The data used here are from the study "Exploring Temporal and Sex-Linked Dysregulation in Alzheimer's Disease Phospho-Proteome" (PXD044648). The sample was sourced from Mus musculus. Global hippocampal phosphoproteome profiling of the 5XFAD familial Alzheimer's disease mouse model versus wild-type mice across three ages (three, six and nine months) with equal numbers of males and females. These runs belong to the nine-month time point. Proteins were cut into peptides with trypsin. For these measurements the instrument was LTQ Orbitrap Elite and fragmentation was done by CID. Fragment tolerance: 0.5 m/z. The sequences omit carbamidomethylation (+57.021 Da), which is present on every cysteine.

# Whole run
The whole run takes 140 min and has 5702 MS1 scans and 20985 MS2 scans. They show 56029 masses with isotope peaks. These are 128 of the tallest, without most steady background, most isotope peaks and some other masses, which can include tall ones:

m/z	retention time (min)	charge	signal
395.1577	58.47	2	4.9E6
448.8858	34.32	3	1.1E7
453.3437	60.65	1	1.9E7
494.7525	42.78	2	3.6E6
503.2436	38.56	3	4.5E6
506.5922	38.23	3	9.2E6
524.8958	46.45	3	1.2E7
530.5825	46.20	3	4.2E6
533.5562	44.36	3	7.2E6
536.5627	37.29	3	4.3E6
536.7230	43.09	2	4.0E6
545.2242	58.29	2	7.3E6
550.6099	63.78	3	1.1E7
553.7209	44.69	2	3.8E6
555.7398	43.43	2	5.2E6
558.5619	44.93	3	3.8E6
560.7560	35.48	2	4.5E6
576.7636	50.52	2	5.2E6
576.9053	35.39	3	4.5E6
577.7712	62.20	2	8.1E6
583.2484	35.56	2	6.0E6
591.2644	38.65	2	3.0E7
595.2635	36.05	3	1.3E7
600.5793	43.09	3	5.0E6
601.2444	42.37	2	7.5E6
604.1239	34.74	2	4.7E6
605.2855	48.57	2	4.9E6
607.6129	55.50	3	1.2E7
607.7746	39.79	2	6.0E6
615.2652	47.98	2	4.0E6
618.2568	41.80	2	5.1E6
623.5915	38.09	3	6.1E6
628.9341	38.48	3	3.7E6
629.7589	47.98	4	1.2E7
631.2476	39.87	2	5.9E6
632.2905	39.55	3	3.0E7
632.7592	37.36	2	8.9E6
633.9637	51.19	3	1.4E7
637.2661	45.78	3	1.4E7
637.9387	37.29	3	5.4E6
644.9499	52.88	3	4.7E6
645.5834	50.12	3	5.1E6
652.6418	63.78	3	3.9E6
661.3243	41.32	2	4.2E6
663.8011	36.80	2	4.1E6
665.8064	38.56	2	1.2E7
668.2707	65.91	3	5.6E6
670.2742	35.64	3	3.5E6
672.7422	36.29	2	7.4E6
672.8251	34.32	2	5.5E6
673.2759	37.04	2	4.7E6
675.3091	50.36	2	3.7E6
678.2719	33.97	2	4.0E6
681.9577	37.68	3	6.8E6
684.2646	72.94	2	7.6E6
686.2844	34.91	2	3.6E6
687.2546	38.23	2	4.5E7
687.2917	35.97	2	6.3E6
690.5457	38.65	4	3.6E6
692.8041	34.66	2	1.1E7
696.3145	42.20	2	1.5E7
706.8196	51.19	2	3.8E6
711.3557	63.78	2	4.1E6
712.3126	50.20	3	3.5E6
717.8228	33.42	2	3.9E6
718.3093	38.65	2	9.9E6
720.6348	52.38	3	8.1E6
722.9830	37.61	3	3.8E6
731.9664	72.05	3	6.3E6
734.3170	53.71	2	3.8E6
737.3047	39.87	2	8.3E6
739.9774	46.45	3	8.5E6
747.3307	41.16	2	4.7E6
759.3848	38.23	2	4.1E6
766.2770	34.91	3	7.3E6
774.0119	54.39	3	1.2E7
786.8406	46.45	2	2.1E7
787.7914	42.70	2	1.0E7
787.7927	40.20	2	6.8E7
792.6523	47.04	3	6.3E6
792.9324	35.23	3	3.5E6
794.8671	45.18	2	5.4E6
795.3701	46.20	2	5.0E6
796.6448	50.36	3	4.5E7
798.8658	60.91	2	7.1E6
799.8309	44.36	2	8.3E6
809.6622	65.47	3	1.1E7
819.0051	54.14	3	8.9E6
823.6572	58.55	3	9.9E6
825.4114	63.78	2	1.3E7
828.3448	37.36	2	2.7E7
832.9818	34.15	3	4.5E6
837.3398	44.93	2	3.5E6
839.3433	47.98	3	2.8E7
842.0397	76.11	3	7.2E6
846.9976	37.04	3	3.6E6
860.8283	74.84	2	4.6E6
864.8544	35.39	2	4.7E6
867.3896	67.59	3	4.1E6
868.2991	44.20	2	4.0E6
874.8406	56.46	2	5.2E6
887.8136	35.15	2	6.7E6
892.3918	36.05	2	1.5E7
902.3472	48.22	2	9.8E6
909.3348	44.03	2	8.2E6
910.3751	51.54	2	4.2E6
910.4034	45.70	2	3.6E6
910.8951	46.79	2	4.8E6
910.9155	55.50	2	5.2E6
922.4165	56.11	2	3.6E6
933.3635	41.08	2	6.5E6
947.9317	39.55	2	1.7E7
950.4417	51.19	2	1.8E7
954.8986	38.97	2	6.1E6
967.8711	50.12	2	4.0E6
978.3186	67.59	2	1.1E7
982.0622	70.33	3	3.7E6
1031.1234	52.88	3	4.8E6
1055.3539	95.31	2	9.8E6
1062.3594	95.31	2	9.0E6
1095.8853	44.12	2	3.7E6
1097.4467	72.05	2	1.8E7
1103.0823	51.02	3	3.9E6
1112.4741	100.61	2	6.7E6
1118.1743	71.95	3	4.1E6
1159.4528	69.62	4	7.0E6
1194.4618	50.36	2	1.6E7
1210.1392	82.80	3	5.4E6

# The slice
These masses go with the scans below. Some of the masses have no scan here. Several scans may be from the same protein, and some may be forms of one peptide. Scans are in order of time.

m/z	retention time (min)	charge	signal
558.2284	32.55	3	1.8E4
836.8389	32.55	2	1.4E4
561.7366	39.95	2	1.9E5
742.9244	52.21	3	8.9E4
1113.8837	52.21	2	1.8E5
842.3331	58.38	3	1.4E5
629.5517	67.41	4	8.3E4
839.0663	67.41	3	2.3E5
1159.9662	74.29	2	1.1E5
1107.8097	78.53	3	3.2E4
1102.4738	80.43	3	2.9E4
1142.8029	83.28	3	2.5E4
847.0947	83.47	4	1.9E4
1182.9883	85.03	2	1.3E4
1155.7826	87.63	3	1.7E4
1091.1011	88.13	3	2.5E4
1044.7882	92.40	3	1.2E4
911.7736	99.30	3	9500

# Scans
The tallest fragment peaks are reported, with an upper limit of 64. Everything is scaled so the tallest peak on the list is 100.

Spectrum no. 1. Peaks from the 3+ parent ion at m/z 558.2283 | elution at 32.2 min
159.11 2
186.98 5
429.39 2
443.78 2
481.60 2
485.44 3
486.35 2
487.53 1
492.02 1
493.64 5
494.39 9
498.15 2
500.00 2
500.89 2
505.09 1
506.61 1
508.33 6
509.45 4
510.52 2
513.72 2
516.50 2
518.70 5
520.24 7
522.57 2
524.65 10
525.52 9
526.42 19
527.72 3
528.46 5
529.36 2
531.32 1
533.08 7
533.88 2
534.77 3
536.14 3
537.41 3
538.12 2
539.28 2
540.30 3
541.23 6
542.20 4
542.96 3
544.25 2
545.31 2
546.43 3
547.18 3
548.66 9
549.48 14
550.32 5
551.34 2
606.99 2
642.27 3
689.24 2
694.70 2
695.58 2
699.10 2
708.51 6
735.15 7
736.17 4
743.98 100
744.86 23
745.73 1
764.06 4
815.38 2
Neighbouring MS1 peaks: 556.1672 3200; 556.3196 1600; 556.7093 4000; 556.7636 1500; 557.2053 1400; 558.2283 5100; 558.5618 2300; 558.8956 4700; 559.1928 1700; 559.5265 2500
What each peak is:
b2	186.98
b6-H2O	540.30
b6-NH3	541.23
y9-H2O²⁺	549.48
y12²⁺	708.51
y13²⁺	743.98
Best hit: SVAGKDDNADT[Phospho]DQEK
Match probability: 99%
Lower-ranked matches: n/a

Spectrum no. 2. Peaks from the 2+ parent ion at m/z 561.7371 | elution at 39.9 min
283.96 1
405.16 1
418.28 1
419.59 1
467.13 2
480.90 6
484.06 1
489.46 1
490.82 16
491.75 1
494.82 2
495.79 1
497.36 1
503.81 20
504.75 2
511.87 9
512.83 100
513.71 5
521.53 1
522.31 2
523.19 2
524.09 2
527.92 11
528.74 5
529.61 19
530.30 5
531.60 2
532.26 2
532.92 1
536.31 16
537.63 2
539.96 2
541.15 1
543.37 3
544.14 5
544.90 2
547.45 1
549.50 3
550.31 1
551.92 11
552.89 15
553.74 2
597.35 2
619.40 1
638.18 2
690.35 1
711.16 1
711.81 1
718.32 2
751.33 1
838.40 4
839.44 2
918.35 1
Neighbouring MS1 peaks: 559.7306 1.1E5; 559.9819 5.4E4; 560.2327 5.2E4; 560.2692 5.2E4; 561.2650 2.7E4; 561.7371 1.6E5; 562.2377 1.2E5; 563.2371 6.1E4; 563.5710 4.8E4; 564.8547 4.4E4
What each peak is:
precursor-H3PO4²⁺	512.83
precursor-H2O²⁺	552.89
Best hit: [Acetyl]-M[Oxidation]NTSFT[Phospho]RK
Match probability: 75%
Lower-ranked matches: [Acetyl]-M[Oxidation]NTS[Phospho]FTRK 20%
Localization is not certain.

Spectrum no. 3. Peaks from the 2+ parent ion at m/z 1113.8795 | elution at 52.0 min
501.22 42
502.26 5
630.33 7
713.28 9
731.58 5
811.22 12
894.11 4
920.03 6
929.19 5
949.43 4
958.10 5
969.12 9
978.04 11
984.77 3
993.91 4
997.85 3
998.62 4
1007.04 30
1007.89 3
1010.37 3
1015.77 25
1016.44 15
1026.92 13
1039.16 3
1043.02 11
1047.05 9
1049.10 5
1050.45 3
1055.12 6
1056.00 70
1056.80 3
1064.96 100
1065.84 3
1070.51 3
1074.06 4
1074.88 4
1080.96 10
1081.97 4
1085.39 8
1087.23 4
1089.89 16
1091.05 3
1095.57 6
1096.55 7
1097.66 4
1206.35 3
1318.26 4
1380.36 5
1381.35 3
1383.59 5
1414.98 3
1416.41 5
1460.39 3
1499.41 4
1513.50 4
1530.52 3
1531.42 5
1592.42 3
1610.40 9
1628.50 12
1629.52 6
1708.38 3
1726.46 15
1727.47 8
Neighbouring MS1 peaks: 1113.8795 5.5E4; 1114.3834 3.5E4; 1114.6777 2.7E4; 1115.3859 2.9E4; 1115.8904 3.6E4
What each peak is:
y4	501.22
y4+i	502.26
y5	630.33
y6-H3PO4	713.28
y6	811.22
y16-H3PO4²⁺	978.04
y16²⁺	1026.92
precursor-H3PO4²⁺	1064.96
y17²⁺	1070.51
y9	1206.35
b12-H3PO4	1318.26
y11	1380.36
y11+i	1381.35
y12-H3PO4	1383.59
b12	1416.41
b13-H3PO4	1499.41
b14-H3PO4	1628.50
b14-H3PO4+i	1629.52
b14-H2O	1708.38
b14	1726.46
b14+i	1727.47
Best hit: SSPAY[Phospho]CTSSS[Phospho]DIT[Phospho]EPEQK
Match probability: 20%
Lower-ranked matches: SSPAYCTS[Phospho]SS[Phospho]DIT[Phospho]EPEQK 15%; SSPAYCTSS[Phospho]S[Phospho]DIT[Phospho]EPEQK 10%; SS[Phospho]PAYCTSSS[Phospho]DIT[Phospho]EPEQK 5%
Localization is not certain.

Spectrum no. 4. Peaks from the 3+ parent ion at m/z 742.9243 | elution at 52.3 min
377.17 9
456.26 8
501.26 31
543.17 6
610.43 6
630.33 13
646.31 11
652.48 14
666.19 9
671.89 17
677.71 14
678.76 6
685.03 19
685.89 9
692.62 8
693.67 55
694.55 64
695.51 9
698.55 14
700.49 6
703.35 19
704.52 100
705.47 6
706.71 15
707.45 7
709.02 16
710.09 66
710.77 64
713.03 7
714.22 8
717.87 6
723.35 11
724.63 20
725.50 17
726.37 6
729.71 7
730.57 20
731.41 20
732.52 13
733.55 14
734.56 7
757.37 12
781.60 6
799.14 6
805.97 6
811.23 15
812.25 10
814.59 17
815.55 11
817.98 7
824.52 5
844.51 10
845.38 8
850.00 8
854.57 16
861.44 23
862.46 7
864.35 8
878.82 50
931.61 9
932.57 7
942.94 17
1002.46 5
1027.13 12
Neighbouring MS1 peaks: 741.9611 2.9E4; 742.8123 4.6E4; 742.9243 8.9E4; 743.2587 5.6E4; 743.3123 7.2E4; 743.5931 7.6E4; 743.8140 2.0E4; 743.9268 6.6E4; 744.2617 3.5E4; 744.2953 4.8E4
What each peak is:
y4	501.26
y5	630.33
b6	666.19
precursor-H3PO4³⁺	710.09
y6	731.41
y12²⁺	781.60
b13²⁺	799.14
y7	844.51
y13²⁺	861.44
y14²⁺	942.94
y16²⁺	1027.13
Best hit: SSPAYCTS[Phospho]S[Phospho]S[Phospho]DITEPEQK
Match probability: 25%
Lower-ranked matches: SSPAYCT[Phospho]S[Phospho]SS[Phospho]DITEPEQK 10%; SSPAYCT[Phospho]SS[Phospho]S[Phospho]DITEPEQK 10%; SSPAYCT[Phospho]S[Phospho]S[Phospho]SDITEPEQK 10%
Localization is not certain.

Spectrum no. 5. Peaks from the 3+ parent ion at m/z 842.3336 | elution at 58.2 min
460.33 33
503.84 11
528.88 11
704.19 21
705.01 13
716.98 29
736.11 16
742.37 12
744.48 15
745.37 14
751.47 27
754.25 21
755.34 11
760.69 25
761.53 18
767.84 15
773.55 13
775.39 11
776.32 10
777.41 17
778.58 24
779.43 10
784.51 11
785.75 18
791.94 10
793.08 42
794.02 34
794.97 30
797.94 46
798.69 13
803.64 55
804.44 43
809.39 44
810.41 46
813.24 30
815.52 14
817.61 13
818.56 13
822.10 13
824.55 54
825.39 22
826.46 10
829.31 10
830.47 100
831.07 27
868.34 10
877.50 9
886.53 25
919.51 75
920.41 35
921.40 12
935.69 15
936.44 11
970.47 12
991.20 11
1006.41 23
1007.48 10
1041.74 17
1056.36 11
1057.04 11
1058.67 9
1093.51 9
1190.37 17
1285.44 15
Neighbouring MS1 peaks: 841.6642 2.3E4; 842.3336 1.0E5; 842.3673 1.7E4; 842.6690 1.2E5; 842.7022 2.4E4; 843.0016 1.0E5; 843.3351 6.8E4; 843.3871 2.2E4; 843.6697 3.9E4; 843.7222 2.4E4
What each peak is:
y9²⁺ or b4-H3PO4	460.33
b12²⁺	716.98
y7	751.47
b6	754.25
b6+i	755.34
y15²⁺	778.58
b15-H3PO4²⁺ or b14²⁺	803.64
precursor-H3PO4³⁺	809.39
y17²⁺	886.53
y9	919.51
y9+i	920.41
b8	970.47
y10	1006.41
y10+i	1007.48
y11	1093.51
b11	1285.44
Best hit: ETCS[Phospho]PVSEGEEFSSPATNTCGAK
Match probability: 80%
Lower-ranked matches: ET[Phospho]CSPVSEGEEFSSPATNTCGAK 10%
Localization is not certain.

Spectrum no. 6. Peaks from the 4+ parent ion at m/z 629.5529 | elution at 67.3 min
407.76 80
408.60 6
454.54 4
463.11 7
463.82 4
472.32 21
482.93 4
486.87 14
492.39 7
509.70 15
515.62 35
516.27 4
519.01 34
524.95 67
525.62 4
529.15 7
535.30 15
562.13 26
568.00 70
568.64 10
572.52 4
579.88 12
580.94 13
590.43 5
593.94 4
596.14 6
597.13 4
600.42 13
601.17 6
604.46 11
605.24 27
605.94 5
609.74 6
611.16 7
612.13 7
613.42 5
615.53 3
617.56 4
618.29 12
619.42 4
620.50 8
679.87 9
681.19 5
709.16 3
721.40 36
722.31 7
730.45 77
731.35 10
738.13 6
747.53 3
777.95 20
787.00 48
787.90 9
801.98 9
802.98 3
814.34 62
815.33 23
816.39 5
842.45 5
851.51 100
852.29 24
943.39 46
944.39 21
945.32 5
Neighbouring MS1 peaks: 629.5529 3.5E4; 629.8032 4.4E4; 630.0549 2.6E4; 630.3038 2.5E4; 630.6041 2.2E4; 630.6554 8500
What each peak is:
y7²⁺	407.76
y8²⁺	472.32
b14³⁺	524.95
b15³⁺ or b16-H3PO4³⁺	568.00
b5-NH3	596.14
b16³⁺ or y5-H2O	600.42
precursor-H3PO4⁴⁺	605.24
y5	618.29
y5+i	619.42
b12²⁺	679.87
b13-H3PO4²⁺	681.19
b13-H2O²⁺	721.40
b13²⁺	730.45
b14-H2O²⁺	777.95
b14²⁺	787.00
y7	814.34
y7+i	815.33
b15²⁺	851.51
y8	943.39
y8+i	944.39
Best hit: DRSSS[Phospho]APNVHINTIEPVNIDEK
Match probability: 30%
Lower-ranked matches: DRSS[Phospho]SAPNVHINTIEPVNIDEK 20%; DRS[Phospho]SSAPNVHINTIEPVNIDEK 20%; DRSSSAPNVHINT[Phospho]IEPVNIDEK 15%
Localization is not certain.

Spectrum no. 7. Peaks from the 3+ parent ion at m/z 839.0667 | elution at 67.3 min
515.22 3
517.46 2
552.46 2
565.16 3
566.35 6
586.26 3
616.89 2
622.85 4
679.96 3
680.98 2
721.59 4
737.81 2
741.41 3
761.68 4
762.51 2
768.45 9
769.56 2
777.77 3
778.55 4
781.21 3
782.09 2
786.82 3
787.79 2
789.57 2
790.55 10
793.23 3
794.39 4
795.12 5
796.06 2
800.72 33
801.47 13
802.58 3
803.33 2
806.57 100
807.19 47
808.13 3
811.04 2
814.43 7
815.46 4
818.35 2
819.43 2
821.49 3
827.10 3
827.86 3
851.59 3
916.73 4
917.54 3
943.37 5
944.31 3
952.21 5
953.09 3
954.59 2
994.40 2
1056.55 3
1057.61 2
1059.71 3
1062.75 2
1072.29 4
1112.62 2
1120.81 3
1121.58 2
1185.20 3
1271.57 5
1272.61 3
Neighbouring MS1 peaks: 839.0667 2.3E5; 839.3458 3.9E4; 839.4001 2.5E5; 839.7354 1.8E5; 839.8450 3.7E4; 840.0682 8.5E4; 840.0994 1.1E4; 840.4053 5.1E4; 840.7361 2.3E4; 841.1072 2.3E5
What each peak is:
b5-H3PO4	515.22
b6-H3PO4	586.26
b11²⁺	622.85
y21-H3PO4³⁺	768.45
b7	781.21
b7+i	782.09
b14²⁺	786.82
b21³⁺	790.55
y21³⁺	800.72
precursor-H3PO4³⁺	806.57
y14²⁺	811.04
y7	814.43
y7+i	815.46
y8	943.37
y8+i	944.31
b9	994.40
y9	1056.55
y9+i	1057.61
y11	1271.57
y11+i	1272.61
Best hit: DRSSS[Phospho]APNVHINTIEPVNIDEK
Match probability: 35%
Lower-ranked matches: DRS[Phospho]SSAPNVHINTIEPVNIDEK 35%; DRSS[Phospho]SAPNVHINTIEPVNIDEK 30%
Localization is not certain.

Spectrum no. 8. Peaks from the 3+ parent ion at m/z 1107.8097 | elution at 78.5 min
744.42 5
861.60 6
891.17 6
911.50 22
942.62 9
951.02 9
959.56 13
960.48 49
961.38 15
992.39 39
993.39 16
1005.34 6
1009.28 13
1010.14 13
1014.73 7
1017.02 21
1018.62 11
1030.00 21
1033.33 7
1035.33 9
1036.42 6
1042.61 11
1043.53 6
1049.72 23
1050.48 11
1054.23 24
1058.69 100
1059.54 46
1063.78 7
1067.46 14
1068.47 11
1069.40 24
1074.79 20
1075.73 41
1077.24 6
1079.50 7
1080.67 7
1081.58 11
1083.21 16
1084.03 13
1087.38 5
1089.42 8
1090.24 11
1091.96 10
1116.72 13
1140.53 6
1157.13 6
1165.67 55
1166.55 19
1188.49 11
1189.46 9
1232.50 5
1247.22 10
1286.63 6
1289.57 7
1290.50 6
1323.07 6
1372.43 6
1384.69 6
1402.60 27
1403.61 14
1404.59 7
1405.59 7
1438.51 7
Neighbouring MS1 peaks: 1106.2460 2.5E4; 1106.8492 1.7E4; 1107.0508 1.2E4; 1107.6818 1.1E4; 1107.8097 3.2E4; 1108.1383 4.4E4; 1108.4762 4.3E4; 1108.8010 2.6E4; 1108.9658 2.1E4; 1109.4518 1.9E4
What each peak is:
y23²⁺	861.60
y25²⁺	960.48
b7	992.39
b7+i	993.39
y26²⁺	1017.02
y15	1035.33
y15+i	1036.42
y27²⁺	1067.46
b8	1089.42
y29-H3PO4²⁺ or y28²⁺	1116.72
y29²⁺	1165.67
b9	1188.49
b9+i	1189.46
y30²⁺	1247.22
b10	1289.57
b10+i	1290.50
b11-H2O	1384.69
b11	1402.60
b11+i	1403.61
b32-H3PO4²⁺	1438.51
Best hit: HFTEQWYPVTLPTGSGGS[Phospho]GGM[Oxidation]GSGGGGGSGGGSGGK
Match probability: 30%
Lower-ranked matches: HFTEQWYPVTLPTGS[Phospho]GGSGGM[Oxidation]GSGGGGGSGGGSGGK 20%; HFTEQWYPVTLPTGSGGSGGM[Oxidation]GS[Phospho]GGGGGSGGGSGGK 15%; HFTEQWYPVTLPTGSGGSGGM[Oxidation]GSGGGGGS[Phospho]GGGSGGK 5%
Localization is not certain.

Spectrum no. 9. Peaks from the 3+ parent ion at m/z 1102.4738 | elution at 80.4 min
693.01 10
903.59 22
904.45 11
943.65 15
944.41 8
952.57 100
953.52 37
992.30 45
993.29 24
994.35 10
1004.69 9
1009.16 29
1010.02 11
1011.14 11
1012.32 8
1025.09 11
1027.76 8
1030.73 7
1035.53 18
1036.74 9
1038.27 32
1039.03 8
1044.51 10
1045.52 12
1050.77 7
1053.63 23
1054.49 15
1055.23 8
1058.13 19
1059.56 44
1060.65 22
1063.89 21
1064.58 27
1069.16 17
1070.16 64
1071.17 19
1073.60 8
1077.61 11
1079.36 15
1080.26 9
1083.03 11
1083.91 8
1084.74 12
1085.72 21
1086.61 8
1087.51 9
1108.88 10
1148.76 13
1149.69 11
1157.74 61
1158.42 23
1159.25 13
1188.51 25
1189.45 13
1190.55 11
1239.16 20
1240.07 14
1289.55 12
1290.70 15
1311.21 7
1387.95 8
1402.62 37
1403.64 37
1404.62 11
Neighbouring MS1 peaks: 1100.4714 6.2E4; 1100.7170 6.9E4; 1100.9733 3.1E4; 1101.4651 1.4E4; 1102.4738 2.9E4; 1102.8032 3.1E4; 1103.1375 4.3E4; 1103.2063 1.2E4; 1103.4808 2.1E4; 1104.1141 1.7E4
What each peak is:
y25²⁺	952.57
b7	992.30
b7+i	993.29
y26²⁺	1009.16
y15	1035.53
y27²⁺	1059.56
precursor-H3PO4³⁺	1070.16
y29²⁺	1157.74
b9	1188.51
b9+i	1189.45
y30²⁺	1239.16
b10	1289.55
b11	1402.62
b11+i	1403.64
Best hit: HFTEQWYPVTLPTGSGGS[Phospho]GGMGSGGGGGSGGGSGGK
Match probability: 25%
Lower-ranked matches: HFTEQWYPVTLPTGS[Phospho]GGSGGMGSGGGGGSGGGSGGK 20%; HFTEQWYPVTLPTGSGGSGGMGS[Phospho]GGGGGSGGGSGGK 15%; HFTEQWYPVTLPTGSGGSGGMGSGGGGGS[Phospho]GGGSGGK 15%
Localization is not certain.

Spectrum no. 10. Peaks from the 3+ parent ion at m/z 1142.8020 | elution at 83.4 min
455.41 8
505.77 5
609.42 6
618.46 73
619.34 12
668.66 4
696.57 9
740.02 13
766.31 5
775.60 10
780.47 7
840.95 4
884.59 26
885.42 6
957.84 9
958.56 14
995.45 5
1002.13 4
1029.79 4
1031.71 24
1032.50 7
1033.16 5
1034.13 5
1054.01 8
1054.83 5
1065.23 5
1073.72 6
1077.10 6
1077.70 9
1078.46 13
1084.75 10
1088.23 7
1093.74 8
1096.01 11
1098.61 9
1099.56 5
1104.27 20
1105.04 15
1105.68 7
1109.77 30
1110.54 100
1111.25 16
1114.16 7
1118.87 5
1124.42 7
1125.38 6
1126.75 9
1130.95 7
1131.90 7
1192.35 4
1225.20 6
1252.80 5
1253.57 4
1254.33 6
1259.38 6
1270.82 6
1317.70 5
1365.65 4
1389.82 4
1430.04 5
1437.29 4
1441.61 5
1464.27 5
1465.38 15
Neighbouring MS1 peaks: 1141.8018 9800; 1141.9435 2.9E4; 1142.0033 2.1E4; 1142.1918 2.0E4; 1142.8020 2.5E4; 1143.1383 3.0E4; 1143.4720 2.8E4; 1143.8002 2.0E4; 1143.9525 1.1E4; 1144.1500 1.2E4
What each peak is:
y11²⁺	618.46
y13²⁺	696.57
y14²⁺	740.02
y15²⁺	775.60
y16²⁺	840.95
y17²⁺	884.59
y18²⁺	957.84
y19²⁺	1031.71
b8-H2O	1033.16
b20-H3PO4²⁺ or y20²⁺	1096.01
precursor-H3PO4³⁺	1110.54
Best hit: LDS[Phospho]DS[Phospho]DEEDAQFFSMASGVPQTPAPEPSRR
Match probability: 90%
Lower-ranked matches: n/a

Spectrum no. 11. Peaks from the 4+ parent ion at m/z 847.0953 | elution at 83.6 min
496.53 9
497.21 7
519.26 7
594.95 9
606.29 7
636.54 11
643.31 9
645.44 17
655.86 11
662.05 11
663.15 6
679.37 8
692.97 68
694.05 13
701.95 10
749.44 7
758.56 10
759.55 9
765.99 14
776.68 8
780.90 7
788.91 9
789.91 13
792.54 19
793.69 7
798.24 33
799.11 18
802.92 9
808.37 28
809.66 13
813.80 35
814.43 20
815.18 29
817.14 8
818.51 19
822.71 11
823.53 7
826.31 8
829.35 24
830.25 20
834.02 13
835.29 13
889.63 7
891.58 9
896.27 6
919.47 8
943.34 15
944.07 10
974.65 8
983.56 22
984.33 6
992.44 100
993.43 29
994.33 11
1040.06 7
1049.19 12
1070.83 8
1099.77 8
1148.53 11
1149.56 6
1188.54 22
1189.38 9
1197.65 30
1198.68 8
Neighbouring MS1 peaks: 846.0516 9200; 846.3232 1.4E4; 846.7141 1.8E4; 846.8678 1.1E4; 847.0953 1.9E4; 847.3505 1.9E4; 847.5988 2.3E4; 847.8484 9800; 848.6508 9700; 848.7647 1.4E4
What each peak is:
y7	519.26
b9²⁺	594.95
y8	606.29
b5	643.31
b11-H2O²⁺	692.97
b11²⁺	701.95
precursor-H3PO4⁴⁺	822.71
b6	829.35
y13	891.58
y24²⁺	944.07
b7 or y25²⁺	992.44
y26-H2O²⁺	1040.06
y26²⁺	1049.19
b20²⁺	1070.83
y16-H3PO4 or y29-H3PO4²⁺	1148.53
b9	1188.54
b9+i	1189.38
y29²⁺	1197.65
Best hit: HFTEQWYPVTLPTGS[Phospho]GGSGGMGS[Phospho]GGGGGSGGGSGGK
Match probability: 15%
Lower-ranked matches: HFTEQWYPVTLPTGS[Phospho]GGS[Phospho]GGMGSGGGGGSGGGSGGK 15%; HFTEQWYPVTLPTGSGGS[Phospho]GGMGS[Phospho]GGGGGSGGGSGGK 15%; HFTEQWYPVTLPT[Phospho]GSGGSGGMGS[Phospho]GGGGGSGGGSGGK 5%
Localization is not certain.

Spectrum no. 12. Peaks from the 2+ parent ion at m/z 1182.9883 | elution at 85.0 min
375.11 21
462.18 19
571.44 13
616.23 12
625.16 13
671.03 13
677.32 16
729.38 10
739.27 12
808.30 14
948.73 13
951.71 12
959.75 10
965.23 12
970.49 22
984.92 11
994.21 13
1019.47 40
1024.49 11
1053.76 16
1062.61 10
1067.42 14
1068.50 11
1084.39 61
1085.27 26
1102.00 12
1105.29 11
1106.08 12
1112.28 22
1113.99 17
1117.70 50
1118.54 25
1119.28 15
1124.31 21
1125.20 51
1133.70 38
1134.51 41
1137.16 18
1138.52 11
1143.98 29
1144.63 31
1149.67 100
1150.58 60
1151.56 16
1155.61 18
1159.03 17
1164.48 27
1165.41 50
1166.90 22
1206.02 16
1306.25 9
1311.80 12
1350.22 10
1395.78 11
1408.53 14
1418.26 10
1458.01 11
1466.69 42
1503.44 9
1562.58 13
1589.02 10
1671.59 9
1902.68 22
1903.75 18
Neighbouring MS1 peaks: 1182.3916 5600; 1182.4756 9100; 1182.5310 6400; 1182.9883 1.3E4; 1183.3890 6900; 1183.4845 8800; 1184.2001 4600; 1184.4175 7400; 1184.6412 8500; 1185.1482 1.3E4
What each peak is: nothing assigned
Best hit: unknown

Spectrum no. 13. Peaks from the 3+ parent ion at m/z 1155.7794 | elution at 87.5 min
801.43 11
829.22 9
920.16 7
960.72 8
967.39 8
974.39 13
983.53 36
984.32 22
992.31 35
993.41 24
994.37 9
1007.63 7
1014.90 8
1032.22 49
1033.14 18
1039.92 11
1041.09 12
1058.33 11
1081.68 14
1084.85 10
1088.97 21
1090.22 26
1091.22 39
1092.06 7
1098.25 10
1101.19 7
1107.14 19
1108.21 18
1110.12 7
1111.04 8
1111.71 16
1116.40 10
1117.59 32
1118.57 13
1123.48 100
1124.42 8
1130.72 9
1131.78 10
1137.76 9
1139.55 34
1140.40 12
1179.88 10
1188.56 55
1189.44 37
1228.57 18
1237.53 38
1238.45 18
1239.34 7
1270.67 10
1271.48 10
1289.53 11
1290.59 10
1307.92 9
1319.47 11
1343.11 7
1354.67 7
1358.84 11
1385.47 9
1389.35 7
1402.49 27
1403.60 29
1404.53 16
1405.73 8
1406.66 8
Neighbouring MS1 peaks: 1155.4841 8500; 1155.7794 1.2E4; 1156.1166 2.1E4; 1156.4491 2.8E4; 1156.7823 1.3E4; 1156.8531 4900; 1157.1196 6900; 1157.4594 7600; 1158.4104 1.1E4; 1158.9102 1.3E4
What each peak is:
b6	829.22
b7-H2O	974.39
y24²⁺ or y25-H3PO4²⁺	983.53
b7	992.31
b7+i	993.41
y25²⁺	1032.22
y26-H3PO4²⁺	1039.92
y14	1058.33
y26²⁺	1088.97
y15-NH3	1098.25
precursor-H3PO4³⁺	1123.48
y27²⁺	1139.55
b9 or y29-H3PO4²⁺	1188.56
y29²⁺	1237.53
b10-H2O	1271.48
b10	1289.53
b10+i	1290.59
b11-NH3 or b29-H3PO4²⁺	1385.47
b11	1402.49
Best hit: HFTEQWYPVTLPTGS[Phospho]GGS[Phospho]GGMGSGGGGGSGGGS[Phospho]GGK
Match probability: 10%
Lower-ranked matches: HFTEQWYPVTLPTGS[Phospho]GGS[Phospho]GGMGSGGGGGS[Phospho]GGGSGGK 10%; HFTEQWYPVTLPTGS[Phospho]GGSGGMGSGGGGGS[Phospho]GGGS[Phospho]GGK 10%; HFTEQWYPVTLPTGSGGS[Phospho]GGMGSGGGGGS[Phospho]GGGS[Phospho]GGK 5%
Localization is not certain.

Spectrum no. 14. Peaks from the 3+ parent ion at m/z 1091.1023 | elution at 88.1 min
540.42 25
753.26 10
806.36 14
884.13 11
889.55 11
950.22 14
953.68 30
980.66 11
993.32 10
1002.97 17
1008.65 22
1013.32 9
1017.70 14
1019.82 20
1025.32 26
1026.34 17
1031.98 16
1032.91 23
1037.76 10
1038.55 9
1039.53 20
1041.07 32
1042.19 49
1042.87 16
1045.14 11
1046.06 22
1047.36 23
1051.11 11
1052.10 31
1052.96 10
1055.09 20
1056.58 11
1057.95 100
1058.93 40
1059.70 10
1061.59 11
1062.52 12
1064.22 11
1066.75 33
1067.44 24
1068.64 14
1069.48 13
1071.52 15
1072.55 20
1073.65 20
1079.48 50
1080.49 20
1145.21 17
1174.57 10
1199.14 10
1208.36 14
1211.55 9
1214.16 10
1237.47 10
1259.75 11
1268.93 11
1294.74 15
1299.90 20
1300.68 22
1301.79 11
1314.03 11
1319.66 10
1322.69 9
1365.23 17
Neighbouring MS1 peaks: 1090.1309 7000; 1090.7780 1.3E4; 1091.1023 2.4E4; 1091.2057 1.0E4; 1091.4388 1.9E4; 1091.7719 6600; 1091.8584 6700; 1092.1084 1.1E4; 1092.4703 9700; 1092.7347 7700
What each peak is:
y10²⁺	540.42
y7	753.26
y16²⁺	806.36
y18²⁺	953.68
y19²⁺	1017.70
b8	1051.11
precursor-H3PO4³⁺	1057.95
y10-NH3	1062.52
y10	1079.48
y10+i	1080.49
b20²⁺	1145.21
b10	1237.47
b22²⁺	1259.75
b24-H3PO4²⁺	1294.74
y13	1322.69
b11	1365.23
Best hit: LDS[Phospho]DS[Phospho]DEEDAQFFSMASGVPQTPAPEPSR via the M+1 peak
Match probability: 85%
Lower-ranked matches: n/a

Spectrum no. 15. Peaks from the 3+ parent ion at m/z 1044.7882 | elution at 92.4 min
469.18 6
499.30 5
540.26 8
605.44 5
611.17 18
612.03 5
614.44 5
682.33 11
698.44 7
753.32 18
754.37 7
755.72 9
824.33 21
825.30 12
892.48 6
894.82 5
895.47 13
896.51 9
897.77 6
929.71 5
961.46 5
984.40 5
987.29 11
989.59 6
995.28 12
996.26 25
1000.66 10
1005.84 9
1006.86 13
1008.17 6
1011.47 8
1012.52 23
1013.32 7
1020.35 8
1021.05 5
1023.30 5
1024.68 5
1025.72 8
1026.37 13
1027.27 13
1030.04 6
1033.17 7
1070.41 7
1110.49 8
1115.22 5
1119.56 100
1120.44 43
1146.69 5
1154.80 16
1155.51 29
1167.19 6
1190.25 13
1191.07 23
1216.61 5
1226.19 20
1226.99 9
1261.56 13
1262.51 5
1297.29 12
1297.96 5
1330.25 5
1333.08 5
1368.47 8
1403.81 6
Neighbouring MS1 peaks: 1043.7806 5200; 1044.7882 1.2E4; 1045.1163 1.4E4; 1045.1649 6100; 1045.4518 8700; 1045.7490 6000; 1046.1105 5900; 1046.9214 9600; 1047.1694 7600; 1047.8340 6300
What each peak is:
b6	469.18
y4	499.30
b7	540.26
b8	611.17
b8+i	612.03
y5	614.44
b9	682.33
y12²⁺	698.44
b10	753.32
b10+i	754.37
y13²⁺	755.72
b11	824.33
b11+i	825.30
y15²⁺	892.48
b12	895.47
b12+i	896.51
y8	961.46
y17-H3PO4²⁺	984.40
y19-H3PO4²⁺	1070.41
y19²⁺	1119.56
y20²⁺	1154.80
y21²⁺	1190.25
y22²⁺	1226.19
y23²⁺	1261.56
y24²⁺	1297.29
y26²⁺	1368.47
Best hit: [Acetyl]-AAAAAAAAAAAAGDS[Phospho]DSWDADTFSMEDPVRK
Match probability: 85%
Lower-ranked matches: [Acetyl]-AAAAAAAAAAAAGDSDS[Phospho]WDADTFSMEDPVRK 5%
Localization is not certain.

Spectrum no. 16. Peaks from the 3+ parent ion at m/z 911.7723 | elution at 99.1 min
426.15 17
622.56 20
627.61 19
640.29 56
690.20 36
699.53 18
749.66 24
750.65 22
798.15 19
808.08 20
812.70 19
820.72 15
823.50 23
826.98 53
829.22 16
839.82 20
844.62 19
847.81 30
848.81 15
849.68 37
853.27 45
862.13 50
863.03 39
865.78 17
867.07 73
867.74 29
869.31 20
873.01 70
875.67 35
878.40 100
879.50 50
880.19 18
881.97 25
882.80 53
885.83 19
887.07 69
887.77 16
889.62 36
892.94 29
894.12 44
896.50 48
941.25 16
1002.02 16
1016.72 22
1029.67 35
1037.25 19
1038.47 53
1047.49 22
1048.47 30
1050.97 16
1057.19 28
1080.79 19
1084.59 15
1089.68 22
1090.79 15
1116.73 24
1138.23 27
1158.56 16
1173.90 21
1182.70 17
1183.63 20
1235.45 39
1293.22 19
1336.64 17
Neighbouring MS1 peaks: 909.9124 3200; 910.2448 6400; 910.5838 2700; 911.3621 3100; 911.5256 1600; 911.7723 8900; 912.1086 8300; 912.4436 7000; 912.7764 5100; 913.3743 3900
What each peak is:
b7	640.29
b14²⁺	699.53
y8	853.27
b19²⁺	941.25
y10	1037.25
b11	1084.59
y11	1138.23
b12	1183.63
y12	1235.45
y13	1336.64
Best hit: GPDTGLVPLAYVTLTPTPSS[Phospho]PPGSSQN
Match probability: 55%
Lower-ranked matches: PGDTGLVPLAYVTLTPTPSS[Phospho]PPGSSQN 30%
These differ by one swap of neighbours.

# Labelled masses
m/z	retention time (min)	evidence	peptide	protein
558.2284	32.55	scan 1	SVAGKDDNADT[Phospho]DQEK	Kif21a
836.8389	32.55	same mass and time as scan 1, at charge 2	SVAGKDDNADT[Phospho]DQEK	Kif21a
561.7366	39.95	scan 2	[Acetyl]-M[Oxidation]NTSFT[Phospho]RK (site uncertain)	Cnp
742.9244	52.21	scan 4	SSPAYCTS[Phospho]S[Phospho]S[Phospho]DITEPEQK (only a guess)	Syngap1, if the peptide is right
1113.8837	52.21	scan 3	SSPAY[Phospho]CTSSS[Phospho]DIT[Phospho]EPEQK (only a guess)	Syngap1, if the peptide is right
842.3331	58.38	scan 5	ETCS[Phospho]PVSEGEEFSSPATNTCGAK (site uncertain)	Slc7a14
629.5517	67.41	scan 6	DRSSS[Phospho]APNVHINTIEPVNIDEK (site uncertain)	Braf
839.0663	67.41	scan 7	DRSSS[Phospho]APNVHINTIEPVNIDEK (site uncertain)	Braf
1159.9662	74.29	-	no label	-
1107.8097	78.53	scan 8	HFTEQWYPVTLPTGSGGS[Phospho]GGM[Oxidation]GSGGGGGSGGGSGGK (only a guess)	Syngap1, if the peptide is right
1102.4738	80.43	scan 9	HFTEQWYPVTLPTGSGGS[Phospho]GGMGSGGGGGSGGGSGGK (only a guess)	Syngap1, if the peptide is right
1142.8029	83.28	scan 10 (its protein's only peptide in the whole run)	LDS[Phospho]DS[Phospho]DEEDAQFFSMASGVPQTPAPEPSRR	Atg2a (rests on one peptide)
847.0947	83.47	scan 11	HFTEQWYPVTLPTGS[Phospho]GGSGGMGS[Phospho]GGGGGSGGGSGGK (only a guess)	Syngap1, if the peptide is right
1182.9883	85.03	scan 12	no label	-
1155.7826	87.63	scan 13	HFTEQWYPVTLPTGS[Phospho]GGS[Phospho]GGMGSGGGGGSGGGS[Phospho]GGK (only a guess)	Syngap1, if the peptide is right
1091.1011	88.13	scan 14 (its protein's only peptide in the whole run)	LDS[Phospho]DS[Phospho]DEEDAQFFSMASGVPQTPAPEPSR via the M+1 peak	Atg2a (rests on one peptide)
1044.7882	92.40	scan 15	[Acetyl]-AAAAAAAAAAAAGDS[Phospho]DSWDADTFSMEDPVRK (site uncertain)	Eif3j2
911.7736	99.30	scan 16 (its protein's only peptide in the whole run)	GPDTGLVPLAYVTLTPTPSS[Phospho]PPGSSQN (uncertain)	Rusc2, if the peptide is right (rests on one peptide)

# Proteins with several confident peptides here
- Scans 10 and 14: 2 peptides of Autophagy-related protein 2 homolog A (Atg2a, Q6P4T0). These scans cover residues 873-902 of its 1914 residues.